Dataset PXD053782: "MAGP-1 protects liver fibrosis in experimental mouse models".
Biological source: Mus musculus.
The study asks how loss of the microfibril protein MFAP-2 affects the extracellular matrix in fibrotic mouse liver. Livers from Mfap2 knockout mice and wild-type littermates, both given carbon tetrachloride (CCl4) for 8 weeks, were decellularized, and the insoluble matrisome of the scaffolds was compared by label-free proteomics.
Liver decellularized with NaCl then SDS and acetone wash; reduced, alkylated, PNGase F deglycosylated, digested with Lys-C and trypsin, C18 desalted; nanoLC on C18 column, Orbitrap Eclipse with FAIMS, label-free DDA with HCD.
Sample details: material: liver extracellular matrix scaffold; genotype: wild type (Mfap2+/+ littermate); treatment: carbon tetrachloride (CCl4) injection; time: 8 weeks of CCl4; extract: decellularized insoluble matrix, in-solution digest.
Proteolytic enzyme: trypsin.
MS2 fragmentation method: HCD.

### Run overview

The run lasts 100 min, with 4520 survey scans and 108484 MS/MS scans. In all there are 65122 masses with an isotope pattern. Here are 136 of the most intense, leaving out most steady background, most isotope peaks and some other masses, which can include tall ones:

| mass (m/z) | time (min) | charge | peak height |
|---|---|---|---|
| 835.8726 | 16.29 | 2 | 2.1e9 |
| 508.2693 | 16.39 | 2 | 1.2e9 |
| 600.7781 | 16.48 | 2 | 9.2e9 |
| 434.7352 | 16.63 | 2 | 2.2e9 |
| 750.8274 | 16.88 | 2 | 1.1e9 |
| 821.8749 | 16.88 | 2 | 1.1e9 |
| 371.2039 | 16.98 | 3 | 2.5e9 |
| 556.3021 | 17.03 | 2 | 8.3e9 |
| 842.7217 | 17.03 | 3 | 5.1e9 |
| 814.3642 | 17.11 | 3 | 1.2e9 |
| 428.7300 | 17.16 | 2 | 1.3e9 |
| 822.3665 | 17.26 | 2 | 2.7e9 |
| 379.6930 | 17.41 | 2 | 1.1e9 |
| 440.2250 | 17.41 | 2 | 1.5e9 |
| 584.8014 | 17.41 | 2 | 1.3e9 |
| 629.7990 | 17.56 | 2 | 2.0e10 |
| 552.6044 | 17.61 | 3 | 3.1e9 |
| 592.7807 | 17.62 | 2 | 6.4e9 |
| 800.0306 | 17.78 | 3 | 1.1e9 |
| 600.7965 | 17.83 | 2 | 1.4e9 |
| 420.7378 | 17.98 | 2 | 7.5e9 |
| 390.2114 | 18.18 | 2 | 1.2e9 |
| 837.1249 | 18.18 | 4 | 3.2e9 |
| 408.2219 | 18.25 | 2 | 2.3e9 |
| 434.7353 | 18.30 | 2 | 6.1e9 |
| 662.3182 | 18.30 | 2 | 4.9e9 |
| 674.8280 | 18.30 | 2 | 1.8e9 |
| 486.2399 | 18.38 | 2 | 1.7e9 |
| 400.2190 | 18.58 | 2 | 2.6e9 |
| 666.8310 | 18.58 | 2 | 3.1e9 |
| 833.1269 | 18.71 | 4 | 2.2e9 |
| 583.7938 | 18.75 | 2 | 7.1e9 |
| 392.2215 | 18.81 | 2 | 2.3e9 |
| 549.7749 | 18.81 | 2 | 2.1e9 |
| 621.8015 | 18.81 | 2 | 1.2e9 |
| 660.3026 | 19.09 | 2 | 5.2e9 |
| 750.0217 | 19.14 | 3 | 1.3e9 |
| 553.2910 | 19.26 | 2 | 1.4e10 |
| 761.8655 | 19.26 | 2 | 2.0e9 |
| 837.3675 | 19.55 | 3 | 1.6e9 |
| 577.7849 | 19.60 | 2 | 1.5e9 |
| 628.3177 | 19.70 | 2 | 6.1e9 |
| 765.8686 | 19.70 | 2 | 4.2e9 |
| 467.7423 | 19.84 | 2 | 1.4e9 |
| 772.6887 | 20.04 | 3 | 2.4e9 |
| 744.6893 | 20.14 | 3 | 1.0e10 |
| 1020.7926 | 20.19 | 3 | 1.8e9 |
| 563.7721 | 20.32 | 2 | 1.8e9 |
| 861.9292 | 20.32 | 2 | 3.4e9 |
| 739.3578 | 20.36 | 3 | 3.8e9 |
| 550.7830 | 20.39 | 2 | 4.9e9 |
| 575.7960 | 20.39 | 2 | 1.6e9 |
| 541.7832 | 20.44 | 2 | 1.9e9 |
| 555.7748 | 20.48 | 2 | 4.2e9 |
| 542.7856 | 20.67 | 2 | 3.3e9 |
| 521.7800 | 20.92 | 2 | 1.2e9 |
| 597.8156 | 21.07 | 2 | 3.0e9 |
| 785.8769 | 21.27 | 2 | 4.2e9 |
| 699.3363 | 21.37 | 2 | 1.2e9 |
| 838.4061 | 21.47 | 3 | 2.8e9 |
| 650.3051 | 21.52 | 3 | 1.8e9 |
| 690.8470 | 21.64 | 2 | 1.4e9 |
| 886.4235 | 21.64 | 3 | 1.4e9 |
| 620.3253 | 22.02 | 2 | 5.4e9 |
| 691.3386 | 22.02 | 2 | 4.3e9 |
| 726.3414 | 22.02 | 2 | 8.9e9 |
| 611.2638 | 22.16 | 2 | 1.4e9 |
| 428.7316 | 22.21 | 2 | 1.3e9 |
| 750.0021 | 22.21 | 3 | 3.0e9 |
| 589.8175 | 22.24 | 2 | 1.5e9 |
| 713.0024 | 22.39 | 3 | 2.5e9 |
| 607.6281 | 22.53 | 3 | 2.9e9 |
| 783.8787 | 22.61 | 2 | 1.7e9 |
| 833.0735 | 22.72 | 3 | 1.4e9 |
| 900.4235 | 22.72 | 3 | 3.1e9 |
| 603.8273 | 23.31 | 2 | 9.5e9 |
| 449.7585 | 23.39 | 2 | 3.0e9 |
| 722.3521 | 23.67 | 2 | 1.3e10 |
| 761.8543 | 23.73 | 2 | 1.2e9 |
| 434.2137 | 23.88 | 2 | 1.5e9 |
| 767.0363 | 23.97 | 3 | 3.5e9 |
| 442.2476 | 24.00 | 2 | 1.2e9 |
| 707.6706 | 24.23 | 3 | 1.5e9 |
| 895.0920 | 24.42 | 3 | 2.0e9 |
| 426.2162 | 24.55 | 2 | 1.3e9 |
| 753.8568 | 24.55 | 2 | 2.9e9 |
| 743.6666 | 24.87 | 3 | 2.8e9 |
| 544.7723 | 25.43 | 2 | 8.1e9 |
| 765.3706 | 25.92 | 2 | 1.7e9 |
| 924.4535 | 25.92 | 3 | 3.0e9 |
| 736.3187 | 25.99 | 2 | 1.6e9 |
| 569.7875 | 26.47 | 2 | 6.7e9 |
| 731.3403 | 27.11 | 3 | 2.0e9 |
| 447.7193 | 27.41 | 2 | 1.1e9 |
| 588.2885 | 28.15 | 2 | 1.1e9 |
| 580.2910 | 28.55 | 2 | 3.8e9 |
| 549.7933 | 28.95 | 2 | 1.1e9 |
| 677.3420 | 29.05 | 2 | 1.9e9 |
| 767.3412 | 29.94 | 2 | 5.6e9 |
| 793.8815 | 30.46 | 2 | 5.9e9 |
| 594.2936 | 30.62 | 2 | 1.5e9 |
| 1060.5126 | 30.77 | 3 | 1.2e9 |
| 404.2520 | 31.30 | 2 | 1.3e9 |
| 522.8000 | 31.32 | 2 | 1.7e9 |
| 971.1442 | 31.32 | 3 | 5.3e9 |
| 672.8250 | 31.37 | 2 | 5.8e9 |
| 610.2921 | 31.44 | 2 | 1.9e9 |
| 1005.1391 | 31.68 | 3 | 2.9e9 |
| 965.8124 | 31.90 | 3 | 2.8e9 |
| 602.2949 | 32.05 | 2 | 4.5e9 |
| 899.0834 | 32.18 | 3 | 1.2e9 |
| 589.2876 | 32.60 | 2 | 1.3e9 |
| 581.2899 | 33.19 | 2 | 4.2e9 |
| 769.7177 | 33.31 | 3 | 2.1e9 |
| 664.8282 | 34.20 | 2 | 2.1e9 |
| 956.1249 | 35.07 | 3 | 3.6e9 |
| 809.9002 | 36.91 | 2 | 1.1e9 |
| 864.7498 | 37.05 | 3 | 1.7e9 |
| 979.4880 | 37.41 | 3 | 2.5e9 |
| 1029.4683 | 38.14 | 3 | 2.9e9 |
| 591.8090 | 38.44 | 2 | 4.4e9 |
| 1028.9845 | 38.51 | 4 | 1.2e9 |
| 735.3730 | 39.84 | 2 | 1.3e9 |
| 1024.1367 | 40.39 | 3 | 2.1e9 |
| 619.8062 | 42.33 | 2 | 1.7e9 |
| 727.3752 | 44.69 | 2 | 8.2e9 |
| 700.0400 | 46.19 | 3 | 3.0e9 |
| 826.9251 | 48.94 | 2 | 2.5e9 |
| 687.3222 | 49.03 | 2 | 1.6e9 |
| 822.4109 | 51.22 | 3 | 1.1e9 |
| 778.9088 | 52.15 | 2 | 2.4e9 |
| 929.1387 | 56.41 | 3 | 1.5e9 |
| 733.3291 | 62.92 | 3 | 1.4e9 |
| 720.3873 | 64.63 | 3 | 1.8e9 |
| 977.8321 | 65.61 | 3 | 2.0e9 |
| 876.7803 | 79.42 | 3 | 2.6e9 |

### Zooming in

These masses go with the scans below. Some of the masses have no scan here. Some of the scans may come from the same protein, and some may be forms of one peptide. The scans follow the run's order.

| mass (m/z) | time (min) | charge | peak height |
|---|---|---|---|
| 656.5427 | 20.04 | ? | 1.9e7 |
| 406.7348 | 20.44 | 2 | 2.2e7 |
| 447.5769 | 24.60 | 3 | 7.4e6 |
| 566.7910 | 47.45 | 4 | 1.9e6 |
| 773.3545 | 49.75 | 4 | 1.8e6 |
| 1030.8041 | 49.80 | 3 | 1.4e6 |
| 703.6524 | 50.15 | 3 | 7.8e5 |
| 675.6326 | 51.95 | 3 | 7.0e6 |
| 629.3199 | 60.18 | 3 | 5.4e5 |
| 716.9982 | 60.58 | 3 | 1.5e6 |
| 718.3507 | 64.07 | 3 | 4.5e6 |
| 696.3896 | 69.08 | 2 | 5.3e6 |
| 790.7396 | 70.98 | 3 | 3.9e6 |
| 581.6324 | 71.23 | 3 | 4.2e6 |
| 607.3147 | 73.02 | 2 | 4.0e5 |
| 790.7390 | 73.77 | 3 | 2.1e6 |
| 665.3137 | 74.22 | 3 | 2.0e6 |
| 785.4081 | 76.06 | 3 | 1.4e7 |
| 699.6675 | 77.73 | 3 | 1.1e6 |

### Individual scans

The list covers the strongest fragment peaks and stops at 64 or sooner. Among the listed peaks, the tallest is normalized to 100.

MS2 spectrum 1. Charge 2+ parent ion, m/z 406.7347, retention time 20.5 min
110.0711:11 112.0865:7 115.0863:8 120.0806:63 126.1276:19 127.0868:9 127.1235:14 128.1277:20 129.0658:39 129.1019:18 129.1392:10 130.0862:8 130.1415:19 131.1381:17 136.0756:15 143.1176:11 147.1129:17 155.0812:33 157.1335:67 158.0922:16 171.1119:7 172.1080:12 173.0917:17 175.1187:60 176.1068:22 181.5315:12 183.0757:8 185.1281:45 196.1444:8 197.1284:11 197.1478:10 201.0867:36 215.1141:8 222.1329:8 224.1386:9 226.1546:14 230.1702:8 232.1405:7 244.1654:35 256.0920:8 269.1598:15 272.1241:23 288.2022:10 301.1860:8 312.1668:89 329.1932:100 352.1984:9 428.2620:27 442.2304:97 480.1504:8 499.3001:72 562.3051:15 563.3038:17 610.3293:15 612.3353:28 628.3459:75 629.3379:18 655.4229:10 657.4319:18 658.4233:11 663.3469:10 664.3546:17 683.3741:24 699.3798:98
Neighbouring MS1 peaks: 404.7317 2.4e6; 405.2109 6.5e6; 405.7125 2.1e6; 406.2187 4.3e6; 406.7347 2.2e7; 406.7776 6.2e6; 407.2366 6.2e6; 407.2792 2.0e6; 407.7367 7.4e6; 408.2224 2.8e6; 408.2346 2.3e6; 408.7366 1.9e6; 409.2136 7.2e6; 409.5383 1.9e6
What it could be: {"IAEAVPGR": "99%"}
Ions assigned:
110.0711 11 ?
112.0865 7 immonium R-NH3
115.0863 8 ?
120.0806 63 ?
126.1276 19 ?
127.0868 9 int(PG-CO)
127.1235 14 ?
128.1277 20 ?
129.0658 39 ?
129.1019 18 ?
129.1392 10 ?
130.0862 8 ?
130.1415 19 ?
131.1381 17 ?
136.0756 15 ?
143.1176 11 int(AV-CO)
147.1129 17 ?
155.0812 33 int(PG)
157.1335 67 a2
158.0922 16 y1-NH3
171.1119 7 int(AV)
172.1080 12 ?
173.0917 17 int(AE-CO)
175.1187 60 y1
176.1068 22 ?
181.5315 12 ?
183.0757 8 int(AE-H2O)
185.1281 45 b2
196.1444 8 ?
197.1284 11 int(VP)
197.1478 10 ?
201.0867 36 int(AE)
215.1141 8 y2-NH3
222.1329 8 ?
224.1386 9 ?
226.1546 14 ?
230.1702 8 ?
232.1405 7 y2
244.1654 35 ?
256.0920 8 ?
269.1598 15 ?
272.1241 23 int(AEA)
288.2022 10 ?
301.1860 8 ?
312.1668 89 y3-NH3
329.1932 100 y3
352.1984 9 ?
428.2620 27 y4
442.2304 97 ?
480.1504 8 ?
499.3001 72 y5
562.3051 15 ?
563.3038 17 ?
610.3293 15 y6-H2O
612.3353 28 ?
628.3459 75 y6
629.3379 18 ?
655.4229 10 ?
657.4319 18 ?
658.4233 11 ?
663.3469 10 ?
664.3546 17 ?
683.3741 24 ?
699.3798 98 y7

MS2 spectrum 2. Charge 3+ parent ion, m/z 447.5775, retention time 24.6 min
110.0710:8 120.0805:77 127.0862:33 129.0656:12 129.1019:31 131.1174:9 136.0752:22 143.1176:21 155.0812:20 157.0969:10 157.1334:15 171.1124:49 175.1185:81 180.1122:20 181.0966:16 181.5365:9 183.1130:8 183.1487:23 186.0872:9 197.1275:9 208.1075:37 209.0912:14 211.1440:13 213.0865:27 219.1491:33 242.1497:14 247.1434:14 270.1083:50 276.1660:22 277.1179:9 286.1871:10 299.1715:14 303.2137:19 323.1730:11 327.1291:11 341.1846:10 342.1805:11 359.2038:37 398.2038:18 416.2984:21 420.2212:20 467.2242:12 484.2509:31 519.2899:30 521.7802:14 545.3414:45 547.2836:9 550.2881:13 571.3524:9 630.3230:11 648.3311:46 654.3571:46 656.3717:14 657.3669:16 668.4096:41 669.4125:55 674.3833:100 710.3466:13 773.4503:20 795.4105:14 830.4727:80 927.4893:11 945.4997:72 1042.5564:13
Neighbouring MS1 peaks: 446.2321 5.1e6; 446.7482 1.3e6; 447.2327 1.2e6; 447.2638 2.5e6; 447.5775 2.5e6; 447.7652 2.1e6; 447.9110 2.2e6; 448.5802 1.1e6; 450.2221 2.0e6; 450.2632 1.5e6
What it could be: {"LGAGPDGVEEIKR": "99%"}
Ions assigned:
110.0710 8 ?
120.0805 77 ?
127.0862 33 ?
129.0656 12 ?
129.1019 31 ?
131.1174 9 ?
136.0752 22 ?
143.1176 21 a2
155.0812 20 ?
157.0969 10 ?
157.1334 15 ?
171.1124 49 b2
175.1185 81 y1
180.1122 20 ?
181.0966 16 ?
181.5365 9 ?
183.1130 8 ?
183.1487 23 ?
186.0872 9 int(GAG)
197.1275 9 ?
208.1075 37 ?
209.0912 14 ?
211.1440 13 ?
213.0865 27 ?
219.1491 33 ?
242.1497 14 b3
247.1434 14 ?
270.1083 50 int(GPD)
276.1660 22 ?
277.1179 9 ?
286.1871 10 y2-NH3
299.1715 14 b4
303.2137 19 y2
323.1730 11 ?
327.1291 11 int(GPDG)
341.1846 10 ?
342.1805 11 ?
359.2038 37 ?
398.2038 18 ?
416.2984 21 y3
420.2212 20 ?
467.2242 12 ?
484.2509 31 ?
519.2899 30 ?
521.7802 14 y9 2+
545.3414 45 y4
547.2836 9 ?
550.2881 13 y10 2+
571.3524 9 ?
630.3230 11 ?
648.3311 46 ?
654.3571 46 ?
656.3717 14 y5-H2O
657.3669 16 ?
668.4096 41 ?
669.4125 55 ?
674.3833 100 y5
710.3466 13 ?
773.4503 20 y6
795.4105 14 ?
830.4727 80 y7
927.4893 11 y8-H2O
945.4997 72 y8
1042.5564 13 y9
Apparently also in the isolation window: QPPLVPSR (2+, m/z 447.26): 323.17 [b3] | 359.20 [y3] | 571.35 [y5] | 668.41 [y6]

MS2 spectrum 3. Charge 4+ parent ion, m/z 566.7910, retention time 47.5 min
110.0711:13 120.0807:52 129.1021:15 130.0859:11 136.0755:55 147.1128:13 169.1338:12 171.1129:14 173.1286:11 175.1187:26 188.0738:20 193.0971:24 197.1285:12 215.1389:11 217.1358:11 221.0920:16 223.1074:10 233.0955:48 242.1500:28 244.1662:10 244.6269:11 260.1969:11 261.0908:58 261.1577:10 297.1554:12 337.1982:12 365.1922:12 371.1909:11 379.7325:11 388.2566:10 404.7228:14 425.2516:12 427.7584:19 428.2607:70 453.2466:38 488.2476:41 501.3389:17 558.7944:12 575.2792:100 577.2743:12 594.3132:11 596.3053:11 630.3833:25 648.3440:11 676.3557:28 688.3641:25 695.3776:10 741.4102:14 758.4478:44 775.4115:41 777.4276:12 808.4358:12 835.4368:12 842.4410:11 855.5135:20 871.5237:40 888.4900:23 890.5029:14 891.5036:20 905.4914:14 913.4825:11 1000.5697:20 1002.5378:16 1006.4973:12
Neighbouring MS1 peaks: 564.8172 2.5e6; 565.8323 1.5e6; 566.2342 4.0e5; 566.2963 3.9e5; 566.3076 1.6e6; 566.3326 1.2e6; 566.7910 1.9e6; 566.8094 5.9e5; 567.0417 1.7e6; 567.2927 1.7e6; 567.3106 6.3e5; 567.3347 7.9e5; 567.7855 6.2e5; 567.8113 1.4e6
What it could be: {"VAGHPDVVINNAAGNFISPSER": "99%"}
Ions assigned:
110.0711 13 immonium H
120.0807 52 immonium F
129.1021 15 ?
130.0859 11 ?
136.0755 55 ?
147.1128 13 ?
169.1338 12 ?
171.1129 14 b2
173.1286 11 ?
175.1187 26 y1
188.0738 20 ?
193.0971 24 ?
197.1285 12 ?
215.1389 11 ?
217.1358 11 ?
221.0920 16 ?
223.1074 10 ?
233.0955 48 ?
242.1500 28 ?
244.1662 10 ?
244.6269 11 y4 2+
260.1969 11 ?
261.0908 58 ?
261.1577 10 ?
297.1554 12 ?
337.1982 12 a4
365.1922 12 b4
371.1909 11 ?
379.7325 11 ?
388.2566 10 ?
404.7228 14 ?
425.2516 12 ?
427.7584 19 ?
428.2607 70 ?
453.2466 38 ?
488.2476 41 y4
501.3389 17 ?
558.7944 12 b11 2+
575.2792 100 y5
577.2743 12 b6
594.3132 11 b12 2+
596.3053 11 ?
630.3833 25 ?
648.3440 11 ?
676.3557 28 ?
688.3641 25 y6
695.3776 10 ?
741.4102 14 ?
758.4478 44 ?
775.4115 41 b8
777.4276 12 ?
808.4358 12 ?
835.4368 12 y7
842.4410 11 ?
855.5135 20 ?
871.5237 40 ?
888.4900 23 b9
890.5029 14 ?
891.5036 20 ?
905.4914 14 ?
913.4825 11 ?
1000.5697 20 ?
1002.5378 16 b10
1006.4973 12 y9
Apparently also in the isolation window: MELQEIQLK (2+, m/z 566.31): 147.11 [y1] | 260.20 [y2] | 261.09 [b2] | 388.26 [y3] | 501.34 [y4] | 630.38 [y5] | 871.52 [y7] | 1000.57 [y8]

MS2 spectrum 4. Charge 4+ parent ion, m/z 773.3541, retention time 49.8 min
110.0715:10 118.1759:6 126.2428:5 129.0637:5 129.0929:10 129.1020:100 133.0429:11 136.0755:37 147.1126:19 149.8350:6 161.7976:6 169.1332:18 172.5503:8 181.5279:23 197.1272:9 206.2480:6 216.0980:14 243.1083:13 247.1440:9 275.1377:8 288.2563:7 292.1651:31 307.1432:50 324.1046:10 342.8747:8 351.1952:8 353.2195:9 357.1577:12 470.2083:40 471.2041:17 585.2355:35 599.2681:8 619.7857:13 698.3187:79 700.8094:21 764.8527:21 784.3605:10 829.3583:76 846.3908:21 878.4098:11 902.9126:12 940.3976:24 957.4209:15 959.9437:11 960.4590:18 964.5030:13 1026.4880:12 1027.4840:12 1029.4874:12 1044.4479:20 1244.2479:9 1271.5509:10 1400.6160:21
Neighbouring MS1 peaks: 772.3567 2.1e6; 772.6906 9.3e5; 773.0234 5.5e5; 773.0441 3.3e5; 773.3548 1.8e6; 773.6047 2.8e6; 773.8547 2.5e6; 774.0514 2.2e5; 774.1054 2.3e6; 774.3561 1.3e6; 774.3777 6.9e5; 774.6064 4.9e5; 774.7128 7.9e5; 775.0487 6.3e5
What it could be: {"YKPVC(+57.02)NQVEC(+57.02)HLYLNQSQMLDYC(+57.02)K": "99%"}
Ions assigned:
110.0715 10 immonium H
118.1759 6 ?
126.2428 5 ?
129.0637 5 ?
129.0929 10 ?
129.1020 100 y1-H2O
133.0429 11 immonium C(cam)
136.0755 37 immonium Y
147.1126 19 y1
149.8350 6 ?
161.7976 6 ?
169.1332 18 int(PV-CO)
172.5503 8 ?
181.5279 23 ?
197.1272 9 int(PV)
206.2480 6 ?
216.0980 14 int(QS)
243.1083 13 int(NQ)
247.1440 9 ?
275.1377 8 b2-NH3
288.2563 7 ?
292.1651 31 b2
307.1432 50 y2
324.1046 10 ?
342.8747 8 ?
351.1952 8 ?
353.2195 9 ?
357.1577 12 int(PVC(+57.02))
470.2083 40 y3
471.2041 17 int(PVC(+57.02)N)
585.2355 35 y4
599.2681 8 ?
619.7857 13 ?
698.3187 79 y5
700.8094 21 ?
764.8527 21 b12 2+
784.3605 10 ?
829.3583 76 y6
846.3908 21 b13 2+
878.4098 11 ?
902.9126 12 b14 2+
940.3976 24 y7-NH3
957.4209 15 y7
959.9437 11 b15 2+
960.4590 18 ?
964.5030 13 ?
1026.4880 12 ?
1027.4840 12 ?
1029.4874 12 ?
1044.4479 20 y8
1244.2479 9 ?
1271.5509 10 ?
1400.6160 21 ?

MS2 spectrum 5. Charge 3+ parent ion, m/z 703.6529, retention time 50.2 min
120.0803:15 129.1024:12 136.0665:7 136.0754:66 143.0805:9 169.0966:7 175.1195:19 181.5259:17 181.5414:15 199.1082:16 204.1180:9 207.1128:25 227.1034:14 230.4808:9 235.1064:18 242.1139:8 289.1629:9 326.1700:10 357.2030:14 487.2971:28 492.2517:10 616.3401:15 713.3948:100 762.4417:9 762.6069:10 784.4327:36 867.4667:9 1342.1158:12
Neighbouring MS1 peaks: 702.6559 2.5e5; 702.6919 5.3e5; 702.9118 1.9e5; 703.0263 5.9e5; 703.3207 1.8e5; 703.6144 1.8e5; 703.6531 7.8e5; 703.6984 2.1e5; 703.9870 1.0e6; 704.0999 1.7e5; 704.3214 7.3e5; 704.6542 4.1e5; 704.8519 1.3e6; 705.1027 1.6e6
What it could be: {"AYSFC(+57.02)GTVEYM(+15.99)APEVVNR": "90%"}
Ions assigned:
120.0803 15 immonium F
129.1024 12 ?
136.0665 7 ?
136.0754 66 immonium Y
143.0805 9 ?
169.0966 7 int(AP)
175.1195 19 y1
181.5259 17 ?
181.5414 15 ?
199.1082 16 int(PE-CO)
204.1180 9 ?
207.1128 25 a2
227.1034 14 int(PE)
230.4808 9 ?
235.1064 18 b2
242.1139 8 ?
289.1629 9 y2
326.1700 10 int(PEV)
357.2030 14 y6 2+
487.2971 28 y4
492.2517 10 ?
616.3401 15 y5
713.3948 100 y6
762.4417 9 ?
762.6069 10 ?
784.4327 36 y7
867.4667 9 y8-CH4SO
1342.1158 12 ?

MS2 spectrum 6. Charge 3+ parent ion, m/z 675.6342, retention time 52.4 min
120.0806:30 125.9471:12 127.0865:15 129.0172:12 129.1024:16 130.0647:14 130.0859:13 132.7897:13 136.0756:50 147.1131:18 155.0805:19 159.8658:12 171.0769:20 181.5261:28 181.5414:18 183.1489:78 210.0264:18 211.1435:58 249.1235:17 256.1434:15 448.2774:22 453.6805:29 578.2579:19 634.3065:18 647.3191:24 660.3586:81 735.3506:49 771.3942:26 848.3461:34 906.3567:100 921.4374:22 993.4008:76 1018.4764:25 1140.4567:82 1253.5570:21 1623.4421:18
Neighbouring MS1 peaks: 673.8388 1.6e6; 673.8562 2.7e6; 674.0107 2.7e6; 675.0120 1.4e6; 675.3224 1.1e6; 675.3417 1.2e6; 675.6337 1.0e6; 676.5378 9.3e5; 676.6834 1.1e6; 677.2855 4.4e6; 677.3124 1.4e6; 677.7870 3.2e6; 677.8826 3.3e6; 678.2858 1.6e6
What it could be: {"FEGPC(+57.02)IDSTPWTTEEQK": "90%"}
Ions assigned:
120.0806 30 immonium F
125.9471 12 ?
127.0865 15 ?
129.0172 12 ?
129.1024 16 y1-H2O
130.0647 14 ?
130.0859 13 y1-NH3
132.7897 13 ?
136.0756 50 ?
147.1131 18 y1
155.0805 19 ?
159.8658 12 ?
171.0769 20 ?
181.5261 28 ?
181.5414 18 ?
183.1489 78 ?
210.0264 18 ?
211.1435 58 ?
249.1235 17 a2
256.1434 15 ?
448.2774 22 ?
453.6805 29 ?
578.2579 19 ?
634.3065 18 y5
647.3191 24 ?
660.3586 81 ?
735.3506 49 y6
771.3942 26 ?
848.3461 34 ?
906.3567 100 b8
921.4374 22 y7
993.4008 76 ?
1018.4764 25 y8
1140.4567 82 ?
1253.5570 21 ?
1623.4421 18 ?

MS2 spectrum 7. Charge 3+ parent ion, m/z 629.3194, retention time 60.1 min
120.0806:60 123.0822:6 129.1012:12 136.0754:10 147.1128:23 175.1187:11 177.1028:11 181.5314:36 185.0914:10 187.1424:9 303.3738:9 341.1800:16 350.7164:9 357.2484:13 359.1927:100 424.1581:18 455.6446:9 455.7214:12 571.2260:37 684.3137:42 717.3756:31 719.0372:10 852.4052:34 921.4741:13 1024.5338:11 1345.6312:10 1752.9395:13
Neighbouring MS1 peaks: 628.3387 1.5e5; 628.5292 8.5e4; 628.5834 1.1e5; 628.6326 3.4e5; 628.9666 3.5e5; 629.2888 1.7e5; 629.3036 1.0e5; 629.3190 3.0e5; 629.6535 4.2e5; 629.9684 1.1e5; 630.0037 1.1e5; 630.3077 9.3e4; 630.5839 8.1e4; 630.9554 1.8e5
What it could be: {"NDGHFIPALGFGTTVPDK": "90%"}
Ions assigned:
120.0806 60 immonium F
123.0822 6 ?
129.1012 12 y1-H2O
136.0754 10 ?
147.1128 23 y1
175.1187 11 ?
177.1028 11 ?
181.5314 36 ?
185.0914 10 ?
187.1424 9 ?
303.3738 9 ?
341.1800 16 y3-H2O
350.7164 9 ?
357.2484 13 ?
359.1927 100 y3
424.1581 18 b4
455.6446 9 ?
455.7214 12 ?
571.2260 37 b5
684.3137 42 b6
717.3756 31 y7
719.0372 10 ?
852.4052 34 b8
921.4741 13 y9
1024.5338 11 ?
1345.6312 10 ?
1752.9395 13 ?

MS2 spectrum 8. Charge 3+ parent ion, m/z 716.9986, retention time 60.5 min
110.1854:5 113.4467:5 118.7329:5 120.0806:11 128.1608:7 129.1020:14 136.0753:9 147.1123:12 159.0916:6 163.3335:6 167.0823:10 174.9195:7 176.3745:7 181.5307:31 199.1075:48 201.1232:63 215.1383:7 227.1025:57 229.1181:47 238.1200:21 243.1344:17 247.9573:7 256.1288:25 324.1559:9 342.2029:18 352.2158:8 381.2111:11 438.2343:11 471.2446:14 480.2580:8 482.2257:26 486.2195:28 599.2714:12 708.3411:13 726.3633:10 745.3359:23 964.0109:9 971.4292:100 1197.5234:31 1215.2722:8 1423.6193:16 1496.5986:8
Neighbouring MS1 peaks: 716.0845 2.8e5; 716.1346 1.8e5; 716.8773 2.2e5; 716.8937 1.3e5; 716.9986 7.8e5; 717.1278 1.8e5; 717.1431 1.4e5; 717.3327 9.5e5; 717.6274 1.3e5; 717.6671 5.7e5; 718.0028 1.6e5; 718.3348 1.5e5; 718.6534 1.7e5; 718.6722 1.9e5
What it could be: {"DILEPSAPEPEPEC(+57.02)FGSFK": "99%"}
Ions assigned:
110.1854 5 ?
113.4467 5 ?
118.7329 5 ?
120.0806 11 immonium F
128.1608 7 ?
129.1020 14 y1-H2O
136.0753 9 ?
147.1123 12 y1
159.0916 6 ?
163.3335 6 ?
167.0823 10 ?
174.9195 7 ?
176.3745 7 ?
181.5307 31 ?
199.1075 48 int(EP-CO)
201.1232 63 a2
215.1383 7 int(LE-CO)
227.1025 57 int(EP)
229.1181 47 b2
238.1200 21 int(PSA-H2O)
243.1344 17 int(LE)
247.9573 7 ?
256.1288 25 int(PSA)
324.1559 9 int(PEP)
342.2029 18 b3
352.2158 8 ?
381.2111 11 y3
438.2343 11 y4
471.2446 14 b4
480.2580 8 ?
482.2257 26 int(PSAPE)
486.2195 28 y8 2+
599.2714 12 y10 2+
708.3411 13 ?
726.3633 10 b7
745.3359 23 y6
964.0109 9 ?
971.4292 100 y8
1197.5234 31 y10
1215.2722 8 ?
1423.6193 16 y12
1496.5986 8 ?

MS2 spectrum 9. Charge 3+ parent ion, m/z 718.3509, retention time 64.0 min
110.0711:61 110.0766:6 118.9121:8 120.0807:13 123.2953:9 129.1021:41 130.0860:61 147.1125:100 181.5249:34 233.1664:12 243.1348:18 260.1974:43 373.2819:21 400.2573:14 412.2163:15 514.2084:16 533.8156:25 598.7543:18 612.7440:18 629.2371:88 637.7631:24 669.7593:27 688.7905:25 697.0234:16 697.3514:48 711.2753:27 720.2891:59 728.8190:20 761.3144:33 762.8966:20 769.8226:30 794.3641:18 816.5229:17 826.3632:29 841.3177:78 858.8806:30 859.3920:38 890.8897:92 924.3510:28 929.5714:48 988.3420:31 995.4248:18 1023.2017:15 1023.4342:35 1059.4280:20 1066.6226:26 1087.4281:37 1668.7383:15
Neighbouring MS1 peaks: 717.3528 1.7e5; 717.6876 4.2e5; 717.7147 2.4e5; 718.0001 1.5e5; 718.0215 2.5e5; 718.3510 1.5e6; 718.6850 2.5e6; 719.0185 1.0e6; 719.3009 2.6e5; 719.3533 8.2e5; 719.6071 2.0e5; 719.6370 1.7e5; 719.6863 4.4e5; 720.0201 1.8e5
What it could be: {"C(+39.99)DVRDPDM(+15.99)VHNTVLELIK": "70%"}
Ions assigned:
110.0711 61 immonium H
110.0766 6 ?
118.9121 8 ?
120.0807 13 ?
123.2953 9 ?
129.1021 41 y1-H2O
130.0860 61 y1-NH3
147.1125 100 y1
181.5249 34 ?
233.1664 12 ?
243.1348 18 int(LE)
260.1974 43 y2
373.2819 21 y3
400.2573 14 ?
412.2163 15 ?
514.2084 16 b4
533.8156 25 y9 2+
598.7543 18 ?
612.7440 18 b10 2+
629.2371 88 b5
637.7631 24 ?
669.7593 27 b11 2+
688.7905 25 ?
697.0234 16 precursor-CH4SO 3+
697.3514 48 ?
711.2753 27 b12-H2O 2+
720.2891 59 b12 2+
728.8190 20 ?
761.3144 33 b13-NH3 2+
762.8966 20 y13 2+
769.8226 30 b13 2+
794.3641 18 ?
816.5229 17 ?
826.3632 29 b14 2+
841.3177 78 b7
858.8806 30 ?
859.3920 38 ?
890.8897 92 b15 2+
924.3510 28 b8-CH4SO
929.5714 48 y8
988.3420 31 b8
995.4248 18 ?
1023.2017 15 ?
1023.4342 35 ?
1059.4280 20 a9
1066.6226 26 y9
1087.4281 37 b9
1668.7383 15 ?

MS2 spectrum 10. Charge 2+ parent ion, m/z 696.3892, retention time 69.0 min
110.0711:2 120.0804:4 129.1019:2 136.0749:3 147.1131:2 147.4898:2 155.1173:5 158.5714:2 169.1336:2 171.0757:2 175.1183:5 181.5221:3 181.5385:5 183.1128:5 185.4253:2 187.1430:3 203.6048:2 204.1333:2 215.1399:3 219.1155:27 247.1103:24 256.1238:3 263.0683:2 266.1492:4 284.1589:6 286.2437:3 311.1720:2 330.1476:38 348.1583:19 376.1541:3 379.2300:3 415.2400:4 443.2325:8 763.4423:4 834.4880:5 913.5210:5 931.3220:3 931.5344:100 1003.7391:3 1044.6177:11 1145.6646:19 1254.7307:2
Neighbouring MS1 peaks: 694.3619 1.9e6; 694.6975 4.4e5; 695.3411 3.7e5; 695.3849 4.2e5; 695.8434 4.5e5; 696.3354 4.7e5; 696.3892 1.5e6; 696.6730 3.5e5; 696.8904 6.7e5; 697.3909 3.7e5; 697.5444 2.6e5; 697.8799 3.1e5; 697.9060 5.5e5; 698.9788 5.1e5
What it could be: {"M(+15.99)VTIPAGSILAFR": "99%"}
Ions assigned:
110.0711 2 ?
120.0804 4 immonium F
129.1019 2 ?
136.0749 3 ?
147.1131 2 ?
147.4898 2 ?
155.1173 5 ?
158.5714 2 ?
169.1336 2 ?
171.0757 2 ?
175.1183 5 y1
181.5221 3 ?
181.5385 5 ?
183.1128 5 b2-CH4SO
185.4253 2 ?
187.1430 3 int(TI-CO)
203.6048 2 ?
204.1333 2 ?
215.1399 3 int(TI)
219.1155 27 a2
247.1103 24 b2
256.1238 3 ?
263.0683 2 ?
266.1492 4 ?
284.1589 6 b3-CH4SO
286.2437 3 ?
311.1720 2 ?
330.1476 38 b3-H2O
348.1583 19 b3
376.1541 3 ?
379.2300 3 ?
415.2400 4 ?
443.2325 8 b4-H2O
763.4423 4 y7
834.4880 5 y8
913.5210 5 y9-H2O
931.3220 3 ?
931.5344 100 y9
1003.7391 3 ?
1044.6177 11 y10
1145.6646 19 y11
1254.7307 2 ?

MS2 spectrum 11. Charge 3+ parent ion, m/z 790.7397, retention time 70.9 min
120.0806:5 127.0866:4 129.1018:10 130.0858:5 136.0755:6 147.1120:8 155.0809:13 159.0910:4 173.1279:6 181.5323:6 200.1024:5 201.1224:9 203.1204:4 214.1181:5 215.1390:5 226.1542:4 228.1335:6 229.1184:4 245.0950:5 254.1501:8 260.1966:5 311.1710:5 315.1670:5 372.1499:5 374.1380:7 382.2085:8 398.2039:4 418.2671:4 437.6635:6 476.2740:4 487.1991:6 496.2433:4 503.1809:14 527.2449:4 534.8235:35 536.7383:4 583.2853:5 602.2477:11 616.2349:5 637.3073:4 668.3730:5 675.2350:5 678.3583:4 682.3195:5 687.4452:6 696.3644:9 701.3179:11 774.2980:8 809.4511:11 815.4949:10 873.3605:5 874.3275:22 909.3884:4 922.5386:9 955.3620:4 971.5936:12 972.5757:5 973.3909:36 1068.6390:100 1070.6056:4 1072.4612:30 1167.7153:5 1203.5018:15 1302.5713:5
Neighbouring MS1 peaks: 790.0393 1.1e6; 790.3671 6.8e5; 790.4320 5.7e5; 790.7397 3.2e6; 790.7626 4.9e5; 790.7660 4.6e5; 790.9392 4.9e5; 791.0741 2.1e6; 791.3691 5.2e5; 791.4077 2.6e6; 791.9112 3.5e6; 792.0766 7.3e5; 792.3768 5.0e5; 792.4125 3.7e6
What it could be: {"AQGDPM(+15.99)EEVVMVPGVQNSLLLK": "99%"}
Ions assigned:
120.0806 5 ?
127.0866 4 int(PG-CO)
129.1018 10 y1-H2O
130.0858 5 y1-NH3
136.0755 6 ?
147.1120 8 y1
155.0809 13 int(PG)
159.0910 4 ?
173.1279 6 int(SL-CO)
181.5323 6 ?
200.1024 5 b2
201.1224 9 int(SL)
203.1204 4 ?
214.1181 5 ?
215.1390 5 ?
226.1542 4 ?
228.1335 6 int(VQ)
229.1184 4 int(EV)
245.0950 5 int(PM(+15.99))
254.1501 8 int(VPG)
260.1966 5 y2
311.1710 5 ?
315.1670 5 int(NSL)
372.1499 5 b4
374.1380 7 int(PM(+15.99)E)
382.2085 8 int(PGVQ)
398.2039 4 ?
418.2671 4 ?
437.6635 6 ?
476.2740 4 ?
487.1991 6 ?
496.2433 4 ?
503.1809 14 int(PM(+15.99)EE)
527.2449 4 ?
534.8235 35 y10 2+
536.7383 4 ?
583.2853 5 int(PGVQNS)
602.2477 11 int(PM(+15.99)EEV)
616.2349 5 b6
637.3073 4 ?
668.3730 5 ?
675.2350 5 ?
678.3583 4 ?
682.3195 5 ?
687.4452 6 y6
696.3644 9 ?
701.3179 11 int(PM(+15.99)EEVV)
774.2980 8 ?
809.4511 11 ?
815.4949 10 y7
873.3605 5 ?
874.3275 22 b8
909.3884 4 b9-CH4SO
922.5386 9 ?
955.3620 4 ?
971.5936 12 y9
972.5757 5 ?
973.3909 36 b9
1068.6390 100 y10
1070.6056 4 ?
1072.4612 30 b10
1167.7153 5 y11
1203.5018 15 b11
1302.5713 5 b12

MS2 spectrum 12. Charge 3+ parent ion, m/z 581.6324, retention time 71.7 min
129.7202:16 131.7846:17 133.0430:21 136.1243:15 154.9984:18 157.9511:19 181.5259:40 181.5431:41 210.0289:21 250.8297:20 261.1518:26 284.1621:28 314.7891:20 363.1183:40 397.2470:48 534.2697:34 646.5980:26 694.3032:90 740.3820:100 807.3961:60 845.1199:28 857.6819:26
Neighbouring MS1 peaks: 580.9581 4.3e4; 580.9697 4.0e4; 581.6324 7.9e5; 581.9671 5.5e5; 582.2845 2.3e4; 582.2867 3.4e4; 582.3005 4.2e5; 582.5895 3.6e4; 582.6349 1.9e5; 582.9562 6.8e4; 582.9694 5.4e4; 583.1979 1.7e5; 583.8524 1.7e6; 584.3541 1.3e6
What it could be: {"SPVLLDDPVLC(+57.02)AMANK": "90%"}
Ions assigned:
129.7202 16 ?
131.7846 17 ?
133.0430 21 immonium C(cam)
136.1243 15 ?
154.9984 18 ?
157.9511 19 ?
181.5259 40 ?
181.5431 41 ?
210.0289 21 ?
250.8297 20 ?
261.1518 26 y2
284.1621 28 b3
314.7891 20 ?
363.1183 40 int(C(+57.02)AM)
397.2470 48 b4
534.2697 34 y5
646.5980 26 ?
694.3032 90 y6
740.3820 100 b7
807.3961 60 y7
845.1199 28 ?
857.6819 26 ?

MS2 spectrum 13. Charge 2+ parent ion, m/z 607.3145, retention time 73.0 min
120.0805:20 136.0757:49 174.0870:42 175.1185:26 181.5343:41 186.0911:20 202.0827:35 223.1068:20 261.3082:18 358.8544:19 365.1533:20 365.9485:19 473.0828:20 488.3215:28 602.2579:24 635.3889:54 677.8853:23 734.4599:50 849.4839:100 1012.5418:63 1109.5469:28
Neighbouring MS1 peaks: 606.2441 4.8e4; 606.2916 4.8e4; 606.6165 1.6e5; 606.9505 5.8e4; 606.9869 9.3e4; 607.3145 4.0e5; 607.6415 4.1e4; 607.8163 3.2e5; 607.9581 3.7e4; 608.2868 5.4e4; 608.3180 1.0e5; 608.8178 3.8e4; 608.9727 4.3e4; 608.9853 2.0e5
What it could be: {"NSYDVFSLLR": "99%"}
Ions assigned:
120.0805 20 immonium F
136.0757 49 immonium Y
174.0870 42 a2
175.1185 26 y1
181.5343 41 ?
186.0911 20 ?
202.0827 35 b2
223.1068 20 ?
261.3082 18 ?
358.8544 19 ?
365.1533 20 ?
365.9485 19 ?
473.0828 20 ?
488.3215 28 y4
602.2579 24 ?
635.3889 54 y5
677.8853 23 ?
734.4599 50 y6
849.4839 100 y7
1012.5418 63 y8
1109.5469 28 ?

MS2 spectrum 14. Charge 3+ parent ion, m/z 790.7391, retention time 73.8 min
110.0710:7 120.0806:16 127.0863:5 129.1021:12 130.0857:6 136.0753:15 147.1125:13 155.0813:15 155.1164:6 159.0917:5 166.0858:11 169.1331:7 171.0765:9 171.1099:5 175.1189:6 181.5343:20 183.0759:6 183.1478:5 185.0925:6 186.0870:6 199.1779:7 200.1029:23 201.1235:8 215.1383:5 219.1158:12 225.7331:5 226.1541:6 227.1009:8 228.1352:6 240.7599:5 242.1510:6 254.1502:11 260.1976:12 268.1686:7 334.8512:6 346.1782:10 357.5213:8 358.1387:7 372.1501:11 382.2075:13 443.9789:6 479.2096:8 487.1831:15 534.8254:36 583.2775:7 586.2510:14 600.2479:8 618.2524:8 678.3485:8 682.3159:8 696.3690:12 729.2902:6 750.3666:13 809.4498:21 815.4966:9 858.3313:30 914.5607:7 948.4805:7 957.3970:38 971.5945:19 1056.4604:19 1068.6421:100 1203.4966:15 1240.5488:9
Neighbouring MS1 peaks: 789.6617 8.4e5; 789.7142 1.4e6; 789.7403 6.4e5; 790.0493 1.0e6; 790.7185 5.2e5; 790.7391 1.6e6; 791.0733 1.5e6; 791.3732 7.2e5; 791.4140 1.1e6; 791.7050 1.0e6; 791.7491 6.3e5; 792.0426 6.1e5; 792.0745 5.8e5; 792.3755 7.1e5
The same precursor as scan 11, but 3 min later. A modification may sit on another residue here, which would move the fragments between the two sites. The peaks in common include scan 11's b4, b11, y1, y2, y7, y9, y10 and y10 2+.
What it could be: {"AQGDPMEEVVM(+15.99)VPGVQNSLLLK": "99%"}
Ions assigned:
110.0710 7 ?
120.0806 16 ?
127.0863 5 int(PG-CO)
129.1021 12 y1-H2O
130.0857 6 y1-NH3
136.0753 15 ?
147.1125 13 y1
155.0813 15 int(PG)
155.1164 6 ?
159.0917 5 ?
166.0858 11 ?
169.1331 7 ?
171.0765 9 ?
171.1099 5 ?
175.1189 6 ?
181.5343 20 ?
183.0759 6 b2-NH3
183.1478 5 ?
185.0925 6 ?
186.0870 6 int(QG)
199.1779 7 ?
200.1029 23 b2
201.1235 8 int(SL)
215.1383 5 ?
219.1158 12 ?
225.7331 5 ?
226.1541 6 ?
227.1009 8 ?
228.1352 6 int(VQ)
240.7599 5 ?
242.1510 6 ?
254.1502 11 int(VPG)
260.1976 12 y2
268.1686 7 ?
334.8512 6 ?
346.1782 10 int(VVM(+15.99))
357.5213 8 ?
358.1387 7 ?
372.1501 11 b4
382.2075 13 int(PGVQ)
443.9789 6 ?
479.2096 8 ?
487.1831 15 int(PMEE)
534.8254 36 y10 2+
583.2775 7 ?
586.2510 14 int(PMEEV)
600.2479 8 b6
618.2524 8 ?
678.3485 8 ?
682.3159 8 ?
696.3690 12 ?
729.2902 6 b7
750.3666 13 ?
809.4498 21 ?
815.4966 9 y7
858.3313 30 b8
914.5607 7 y8
948.4805 7 ?
957.3970 38 b9
971.5945 19 y9
1056.4604 19 b10
1068.6421 100 y10
1203.4966 15 b11
1240.5488 9 ?

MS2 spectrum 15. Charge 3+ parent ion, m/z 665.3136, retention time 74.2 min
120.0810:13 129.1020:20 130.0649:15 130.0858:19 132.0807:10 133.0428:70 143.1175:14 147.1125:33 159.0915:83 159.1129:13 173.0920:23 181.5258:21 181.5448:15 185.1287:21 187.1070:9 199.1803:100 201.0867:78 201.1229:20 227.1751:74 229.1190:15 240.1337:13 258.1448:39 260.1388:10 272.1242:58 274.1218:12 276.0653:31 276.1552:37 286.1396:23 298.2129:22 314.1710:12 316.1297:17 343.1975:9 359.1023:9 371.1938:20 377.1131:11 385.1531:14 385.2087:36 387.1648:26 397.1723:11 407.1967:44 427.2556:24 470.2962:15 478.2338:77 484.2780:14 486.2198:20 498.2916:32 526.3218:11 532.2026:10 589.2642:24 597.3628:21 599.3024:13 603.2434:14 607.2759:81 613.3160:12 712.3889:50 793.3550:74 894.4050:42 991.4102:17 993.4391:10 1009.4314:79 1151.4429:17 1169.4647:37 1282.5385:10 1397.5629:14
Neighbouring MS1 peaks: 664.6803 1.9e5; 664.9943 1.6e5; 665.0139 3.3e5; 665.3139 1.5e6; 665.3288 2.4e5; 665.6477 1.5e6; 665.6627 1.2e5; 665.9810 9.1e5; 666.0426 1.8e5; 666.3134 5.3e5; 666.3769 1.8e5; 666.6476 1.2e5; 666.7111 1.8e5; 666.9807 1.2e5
What it could be: {"LLAEAVDLC(+57.02)DTWEAMEK": "99%"}
Ions assigned:
120.0810 13 ?
129.1020 20 y1-H2O
130.0649 15 ?
130.0858 19 y1-NH3
132.0807 10 ?
133.0428 70 immonium C(cam)
143.1175 14 ?
147.1125 33 y1
159.0915 83 immonium W
159.1129 13 ?
173.0920 23 int(AE-CO)
181.5258 21 ?
181.5448 15 ?
185.1287 21 int(LA)
187.1070 9 ?
199.1803 100 a2
201.0867 78 int(AE)
201.1229 20 int(DL-CO)
227.1751 74 b2
229.1190 15 int(DL)
240.1337 13 ?
258.1448 39 y2-H2O
260.1388 10 ?
272.1242 58 int(AEA)
274.1218 12 int(LC(+57.02))
276.0653 31 int(C(+57.02)D)
276.1552 37 y2
286.1396 23 int(AVD)
298.2129 22 b3
314.1710 12 int(LAE)
316.1297 17 int(WE)
343.1975 9 ?
359.1023 9 int(C(+57.02)DT-H2O)
371.1938 20 int(AEAV)
377.1131 11 int(C(+57.02)DT)
385.1531 14 ?
385.2087 36 int(LAEA)
387.1648 26 int(WEA)
397.1723 11 ?
407.1967 44 y3
427.2556 24 b4
470.2962 15 a5
478.2338 77 y4
484.2780 14 ?
486.2198 20 ?
498.2916 32 b5
526.3218 11 ?
532.2026 10 int(DTWE)
589.2642 24 y5-H2O
597.3628 21 b6
599.3024 13 ?
603.2434 14 ?
607.2759 81 y5
613.3160 12 ?
712.3889 50 b7
793.3550 74 y6
894.4050 42 y7
991.4102 17 y8-H2O
993.4391 10 ?
1009.4314 79 y8
1151.4429 17 y9-H2O
1169.4647 37 y9
1282.5385 10 y10
1397.5629 14 y11

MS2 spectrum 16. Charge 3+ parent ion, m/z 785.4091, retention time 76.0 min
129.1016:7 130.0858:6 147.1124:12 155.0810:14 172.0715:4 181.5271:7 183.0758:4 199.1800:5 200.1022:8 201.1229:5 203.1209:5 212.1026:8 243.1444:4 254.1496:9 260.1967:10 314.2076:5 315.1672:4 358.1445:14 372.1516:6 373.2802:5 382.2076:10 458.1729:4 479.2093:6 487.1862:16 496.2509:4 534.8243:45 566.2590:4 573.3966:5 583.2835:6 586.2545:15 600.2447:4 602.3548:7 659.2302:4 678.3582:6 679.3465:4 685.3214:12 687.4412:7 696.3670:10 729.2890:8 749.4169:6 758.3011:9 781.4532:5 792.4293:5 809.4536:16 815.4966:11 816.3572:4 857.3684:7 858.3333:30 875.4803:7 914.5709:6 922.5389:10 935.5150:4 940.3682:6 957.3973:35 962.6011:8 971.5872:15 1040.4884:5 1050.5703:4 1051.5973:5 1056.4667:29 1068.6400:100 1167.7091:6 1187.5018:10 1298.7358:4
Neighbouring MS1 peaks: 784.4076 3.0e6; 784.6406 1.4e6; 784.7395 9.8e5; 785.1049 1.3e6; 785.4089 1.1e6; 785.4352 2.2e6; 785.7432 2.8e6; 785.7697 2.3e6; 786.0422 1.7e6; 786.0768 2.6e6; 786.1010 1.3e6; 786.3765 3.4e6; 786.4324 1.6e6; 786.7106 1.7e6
Relative to scan 14, this peptide measures about 15.99 Da lighter. The peaks in common include that scan's b10, y1, y2, y7, y8, y9, y10 and y10 2+. Moved by the same mass: scan 14's b11 to 1187.50.
What it could be: {"AQGDPMEEVVMVPGVQNSLLLK": "99%"}
Ions assigned:
129.1016 7 y1-H2O
130.0858 6 y1-NH3
147.1124 12 y1
155.0810 14 int(PG)
172.0715 4 ?
181.5271 7 ?
183.0758 4 b2-NH3
199.1800 5 ?
200.1022 8 b2
201.1229 5 int(SL)
203.1209 5 ?
212.1026 8 ?
243.1444 4 ?
254.1496 9 int(VPG)
260.1967 10 y2
314.2076 5 int(SLL)
315.1672 4 int(NSL)
358.1445 14 int(PME)
372.1516 6 b4
373.2802 5 y3
382.2076 10 int(PGVQ)
458.1729 4 ?
479.2093 6 ?
487.1862 16 int(PMEE)
496.2509 4 int(PGVQN)
534.8243 45 y10 2+
566.2590 4 ?
573.3966 5 y5
583.2835 6 int(PGVQNS)
586.2545 15 int(PMEEV)
600.2447 4 b6
602.3548 7 ?
659.2302 4 ?
678.3582 6 ?
679.3465 4 ?
685.3214 12 int(PMEEVV)
687.4412 7 y6
696.3670 10 ?
729.2890 8 b7
749.4169 6 ?
758.3011 9 ?
781.4532 5 ?
792.4293 5 ?
809.4536 16 ?
815.4966 11 y7
816.3572 4 ?
857.3684 7 ?
858.3333 30 b8
875.4803 7 ?
914.5709 6 y8
922.5389 10 ?
935.5150 4 ?
940.3682 6 b9-NH3
957.3973 35 b9
962.6011 8 ?
971.5872 15 y9
1040.4884 5 ?
1050.5703 4 ?
1051.5973 5 ?
1056.4667 29 b10
1068.6400 100 y10
1167.7091 6 y11
1187.5018 10 b11
1298.7358 4 ?
Apparently also in the isolation window: ILNKPVPSLPNMDSVFAEAIAK (3+, m/z 785.43): 602.35 [y6] | 749.42 [y7] | 935.52 [y9] | 962.60 [b9]

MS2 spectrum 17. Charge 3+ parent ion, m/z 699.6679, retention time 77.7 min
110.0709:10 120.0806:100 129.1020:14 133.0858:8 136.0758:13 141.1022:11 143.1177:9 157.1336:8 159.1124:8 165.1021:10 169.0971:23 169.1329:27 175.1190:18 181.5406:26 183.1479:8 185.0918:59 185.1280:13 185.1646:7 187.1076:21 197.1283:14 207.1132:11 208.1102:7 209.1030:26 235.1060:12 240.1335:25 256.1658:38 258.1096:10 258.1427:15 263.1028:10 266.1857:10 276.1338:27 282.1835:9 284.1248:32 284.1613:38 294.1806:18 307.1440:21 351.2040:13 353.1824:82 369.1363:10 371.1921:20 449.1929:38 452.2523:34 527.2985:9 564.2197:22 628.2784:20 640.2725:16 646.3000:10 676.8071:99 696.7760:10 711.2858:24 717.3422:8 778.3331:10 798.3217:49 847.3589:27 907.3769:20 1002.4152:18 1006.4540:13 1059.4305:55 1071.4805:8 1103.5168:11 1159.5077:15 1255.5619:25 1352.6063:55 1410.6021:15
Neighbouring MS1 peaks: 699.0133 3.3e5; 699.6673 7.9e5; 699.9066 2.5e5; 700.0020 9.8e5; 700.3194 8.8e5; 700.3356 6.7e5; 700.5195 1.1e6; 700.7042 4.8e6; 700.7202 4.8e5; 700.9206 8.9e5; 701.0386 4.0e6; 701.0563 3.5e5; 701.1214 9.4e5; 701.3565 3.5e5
What it could be: {"(+42.01)-AAVSVFQPPVGGFSFDNC(+57.02)R": "99%"}
Ions assigned:
110.0709 10 ?
120.0806 100 immonium F
129.1020 14 ?
133.0858 8 ?
136.0758 13 ?
141.1022 11 ?
143.1177 9 ?
157.1336 8 ?
159.1124 8 int(VS-CO)
165.1021 10 ?
169.0971 23 int(VS-H2O)
169.1329 27 int(PV-CO)
175.1190 18 y1
181.5406 26 ?
183.1479 8 ?
185.0918 59 b2
185.1280 13 ?
185.1646 7 ?
187.1076 21 int(VS)
197.1283 14 int(PV)
207.1132 11 int(FS-CO)
208.1102 7 ?
209.1030 26 ?
235.1060 12 int(FS)
240.1335 25 int(AVS-H2O)
256.1658 38 a3
258.1096 10 ?
258.1427 15 int(AVS)
263.1028 10 int(FD)
266.1857 10 ?
276.1338 27 int(FQ)
282.1835 9 ?
284.1248 32 ?
284.1613 38 b3
294.1806 18 int(PPV)
307.1440 21 ?
351.2040 13 int(PPVG)
353.1824 82 b4-H2O
369.1363 10 ?
371.1921 20 b4
449.1929 38 y3
452.2523 34 b5-H2O
527.2985 9 ?
564.2197 22 y4
628.2784 20 y11 2+
640.2725 16 ?
646.3000 10 ?
676.8071 99 y12 2+
696.7760 10 ?
711.2858 24 y5
717.3422 8 ?
778.3331 10 ?
798.3217 49 y6
847.3589 27 ?
907.3769 20 ?
1002.4152 18 y8
1006.4540 13 ?
1059.4305 55 y9
1071.4805 8 ?
1103.5168 11 ?
1159.5077 15 ?
1255.5619 25 y11
1352.6063 55 y12
1410.6021 15 ?

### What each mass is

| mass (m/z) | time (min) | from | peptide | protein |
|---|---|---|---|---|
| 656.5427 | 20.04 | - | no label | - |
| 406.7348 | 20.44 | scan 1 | IAEAVPGR | Dnajc2 |
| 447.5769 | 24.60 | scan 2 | LGAGPDGVEEIKR | Rps6ka3 |
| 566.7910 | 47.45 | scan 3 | VAGHPDVVINNAAGNFISPSER | Decr1 |
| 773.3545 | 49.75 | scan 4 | YKPVC(+57.02)NQVEC(+57.02)HLYLNQSQMLDYC(+57.02)K | Akr1c14 |
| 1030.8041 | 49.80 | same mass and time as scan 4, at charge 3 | YKPVC(+57.02)NQVEC(+57.02)HLYLNQSQMLDYC(+57.02)K | Akr1c14 |
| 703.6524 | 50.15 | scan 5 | AYSFC(+57.02)GTVEYM(+15.99)APEVVNR | Rps6ka3 (or a close relative) |
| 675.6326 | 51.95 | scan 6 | FEGPC(+57.02)IDSTPWTTEEQK | Dnajc2 |
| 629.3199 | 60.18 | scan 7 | NDGHFIPALGFGTTVPDK | Akr1c14 |
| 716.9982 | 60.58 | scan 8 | DILEPSAPEPEPEC(+57.02)FGSFK | Gsdmd |
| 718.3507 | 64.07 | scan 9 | C(+39.99)DVRDPDM(+15.99)VHNTVLELIK (uncertain) | Decr1, if the peptide is right |
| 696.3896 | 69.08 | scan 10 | M(+15.99)VTIPAGSILAFR | Gsdmd |
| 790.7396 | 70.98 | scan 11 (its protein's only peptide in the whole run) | AQGDPM(+15.99)EEVVMVPGVQNSLLLK | Col14a1 (rests on one peptide) |
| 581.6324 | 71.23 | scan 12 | SPVLLDDPVLC(+57.02)AMANK | Akr1c14 |
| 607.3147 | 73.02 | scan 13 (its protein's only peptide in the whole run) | NSYDVFSLLR | Uvrag (rests on one peptide) |
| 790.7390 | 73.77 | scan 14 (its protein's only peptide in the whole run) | AQGDPMEEVVM(+15.99)VPGVQNSLLLK | Col14a1 (rests on one peptide) |
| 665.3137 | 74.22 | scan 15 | LLAEAVDLC(+57.02)DTWEAMEK | Akr1c14 |
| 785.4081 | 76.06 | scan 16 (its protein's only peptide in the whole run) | AQGDPMEEVVMVPGVQNSLLLK | Col14a1 (rests on one peptide) |
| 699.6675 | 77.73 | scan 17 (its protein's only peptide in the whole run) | (+42.01)-AAVSVFQPPVGGFSFDNC(+57.02)R | Psmb7 (rests on one peptide) |

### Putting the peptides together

- Scans 1 and 6: 2 peptides of DnaJ homolog subfamily C member 2 (Dnajc2, P54103). These scans cover residues 544-560 and 580-587 of its 621 residues.
- Scans 2 and 5: 2 peptides of Ribosomal protein S6 kinase alpha-3 (Rps6ka3, P18654). These scans cover residues 225-242 and 311-323 of its 740 residues. 1 of the peptides could also come from a close relative.
- Scans 4, 7, 12 and 15: 4 peptides of 3-alpha-hydroxysteroid dehydrogenase type 1 (Akr1c14, Q91WT7). These scans cover residues 11-28, 137-153, 184-207 and 232-247 of its 323 residues.
- Scans 8 and 10: 2 peptides of Gasdermin-D (Gsdmd, Q9D8T2). These scans cover residues 64-82 and 206-218 of its 487 residues.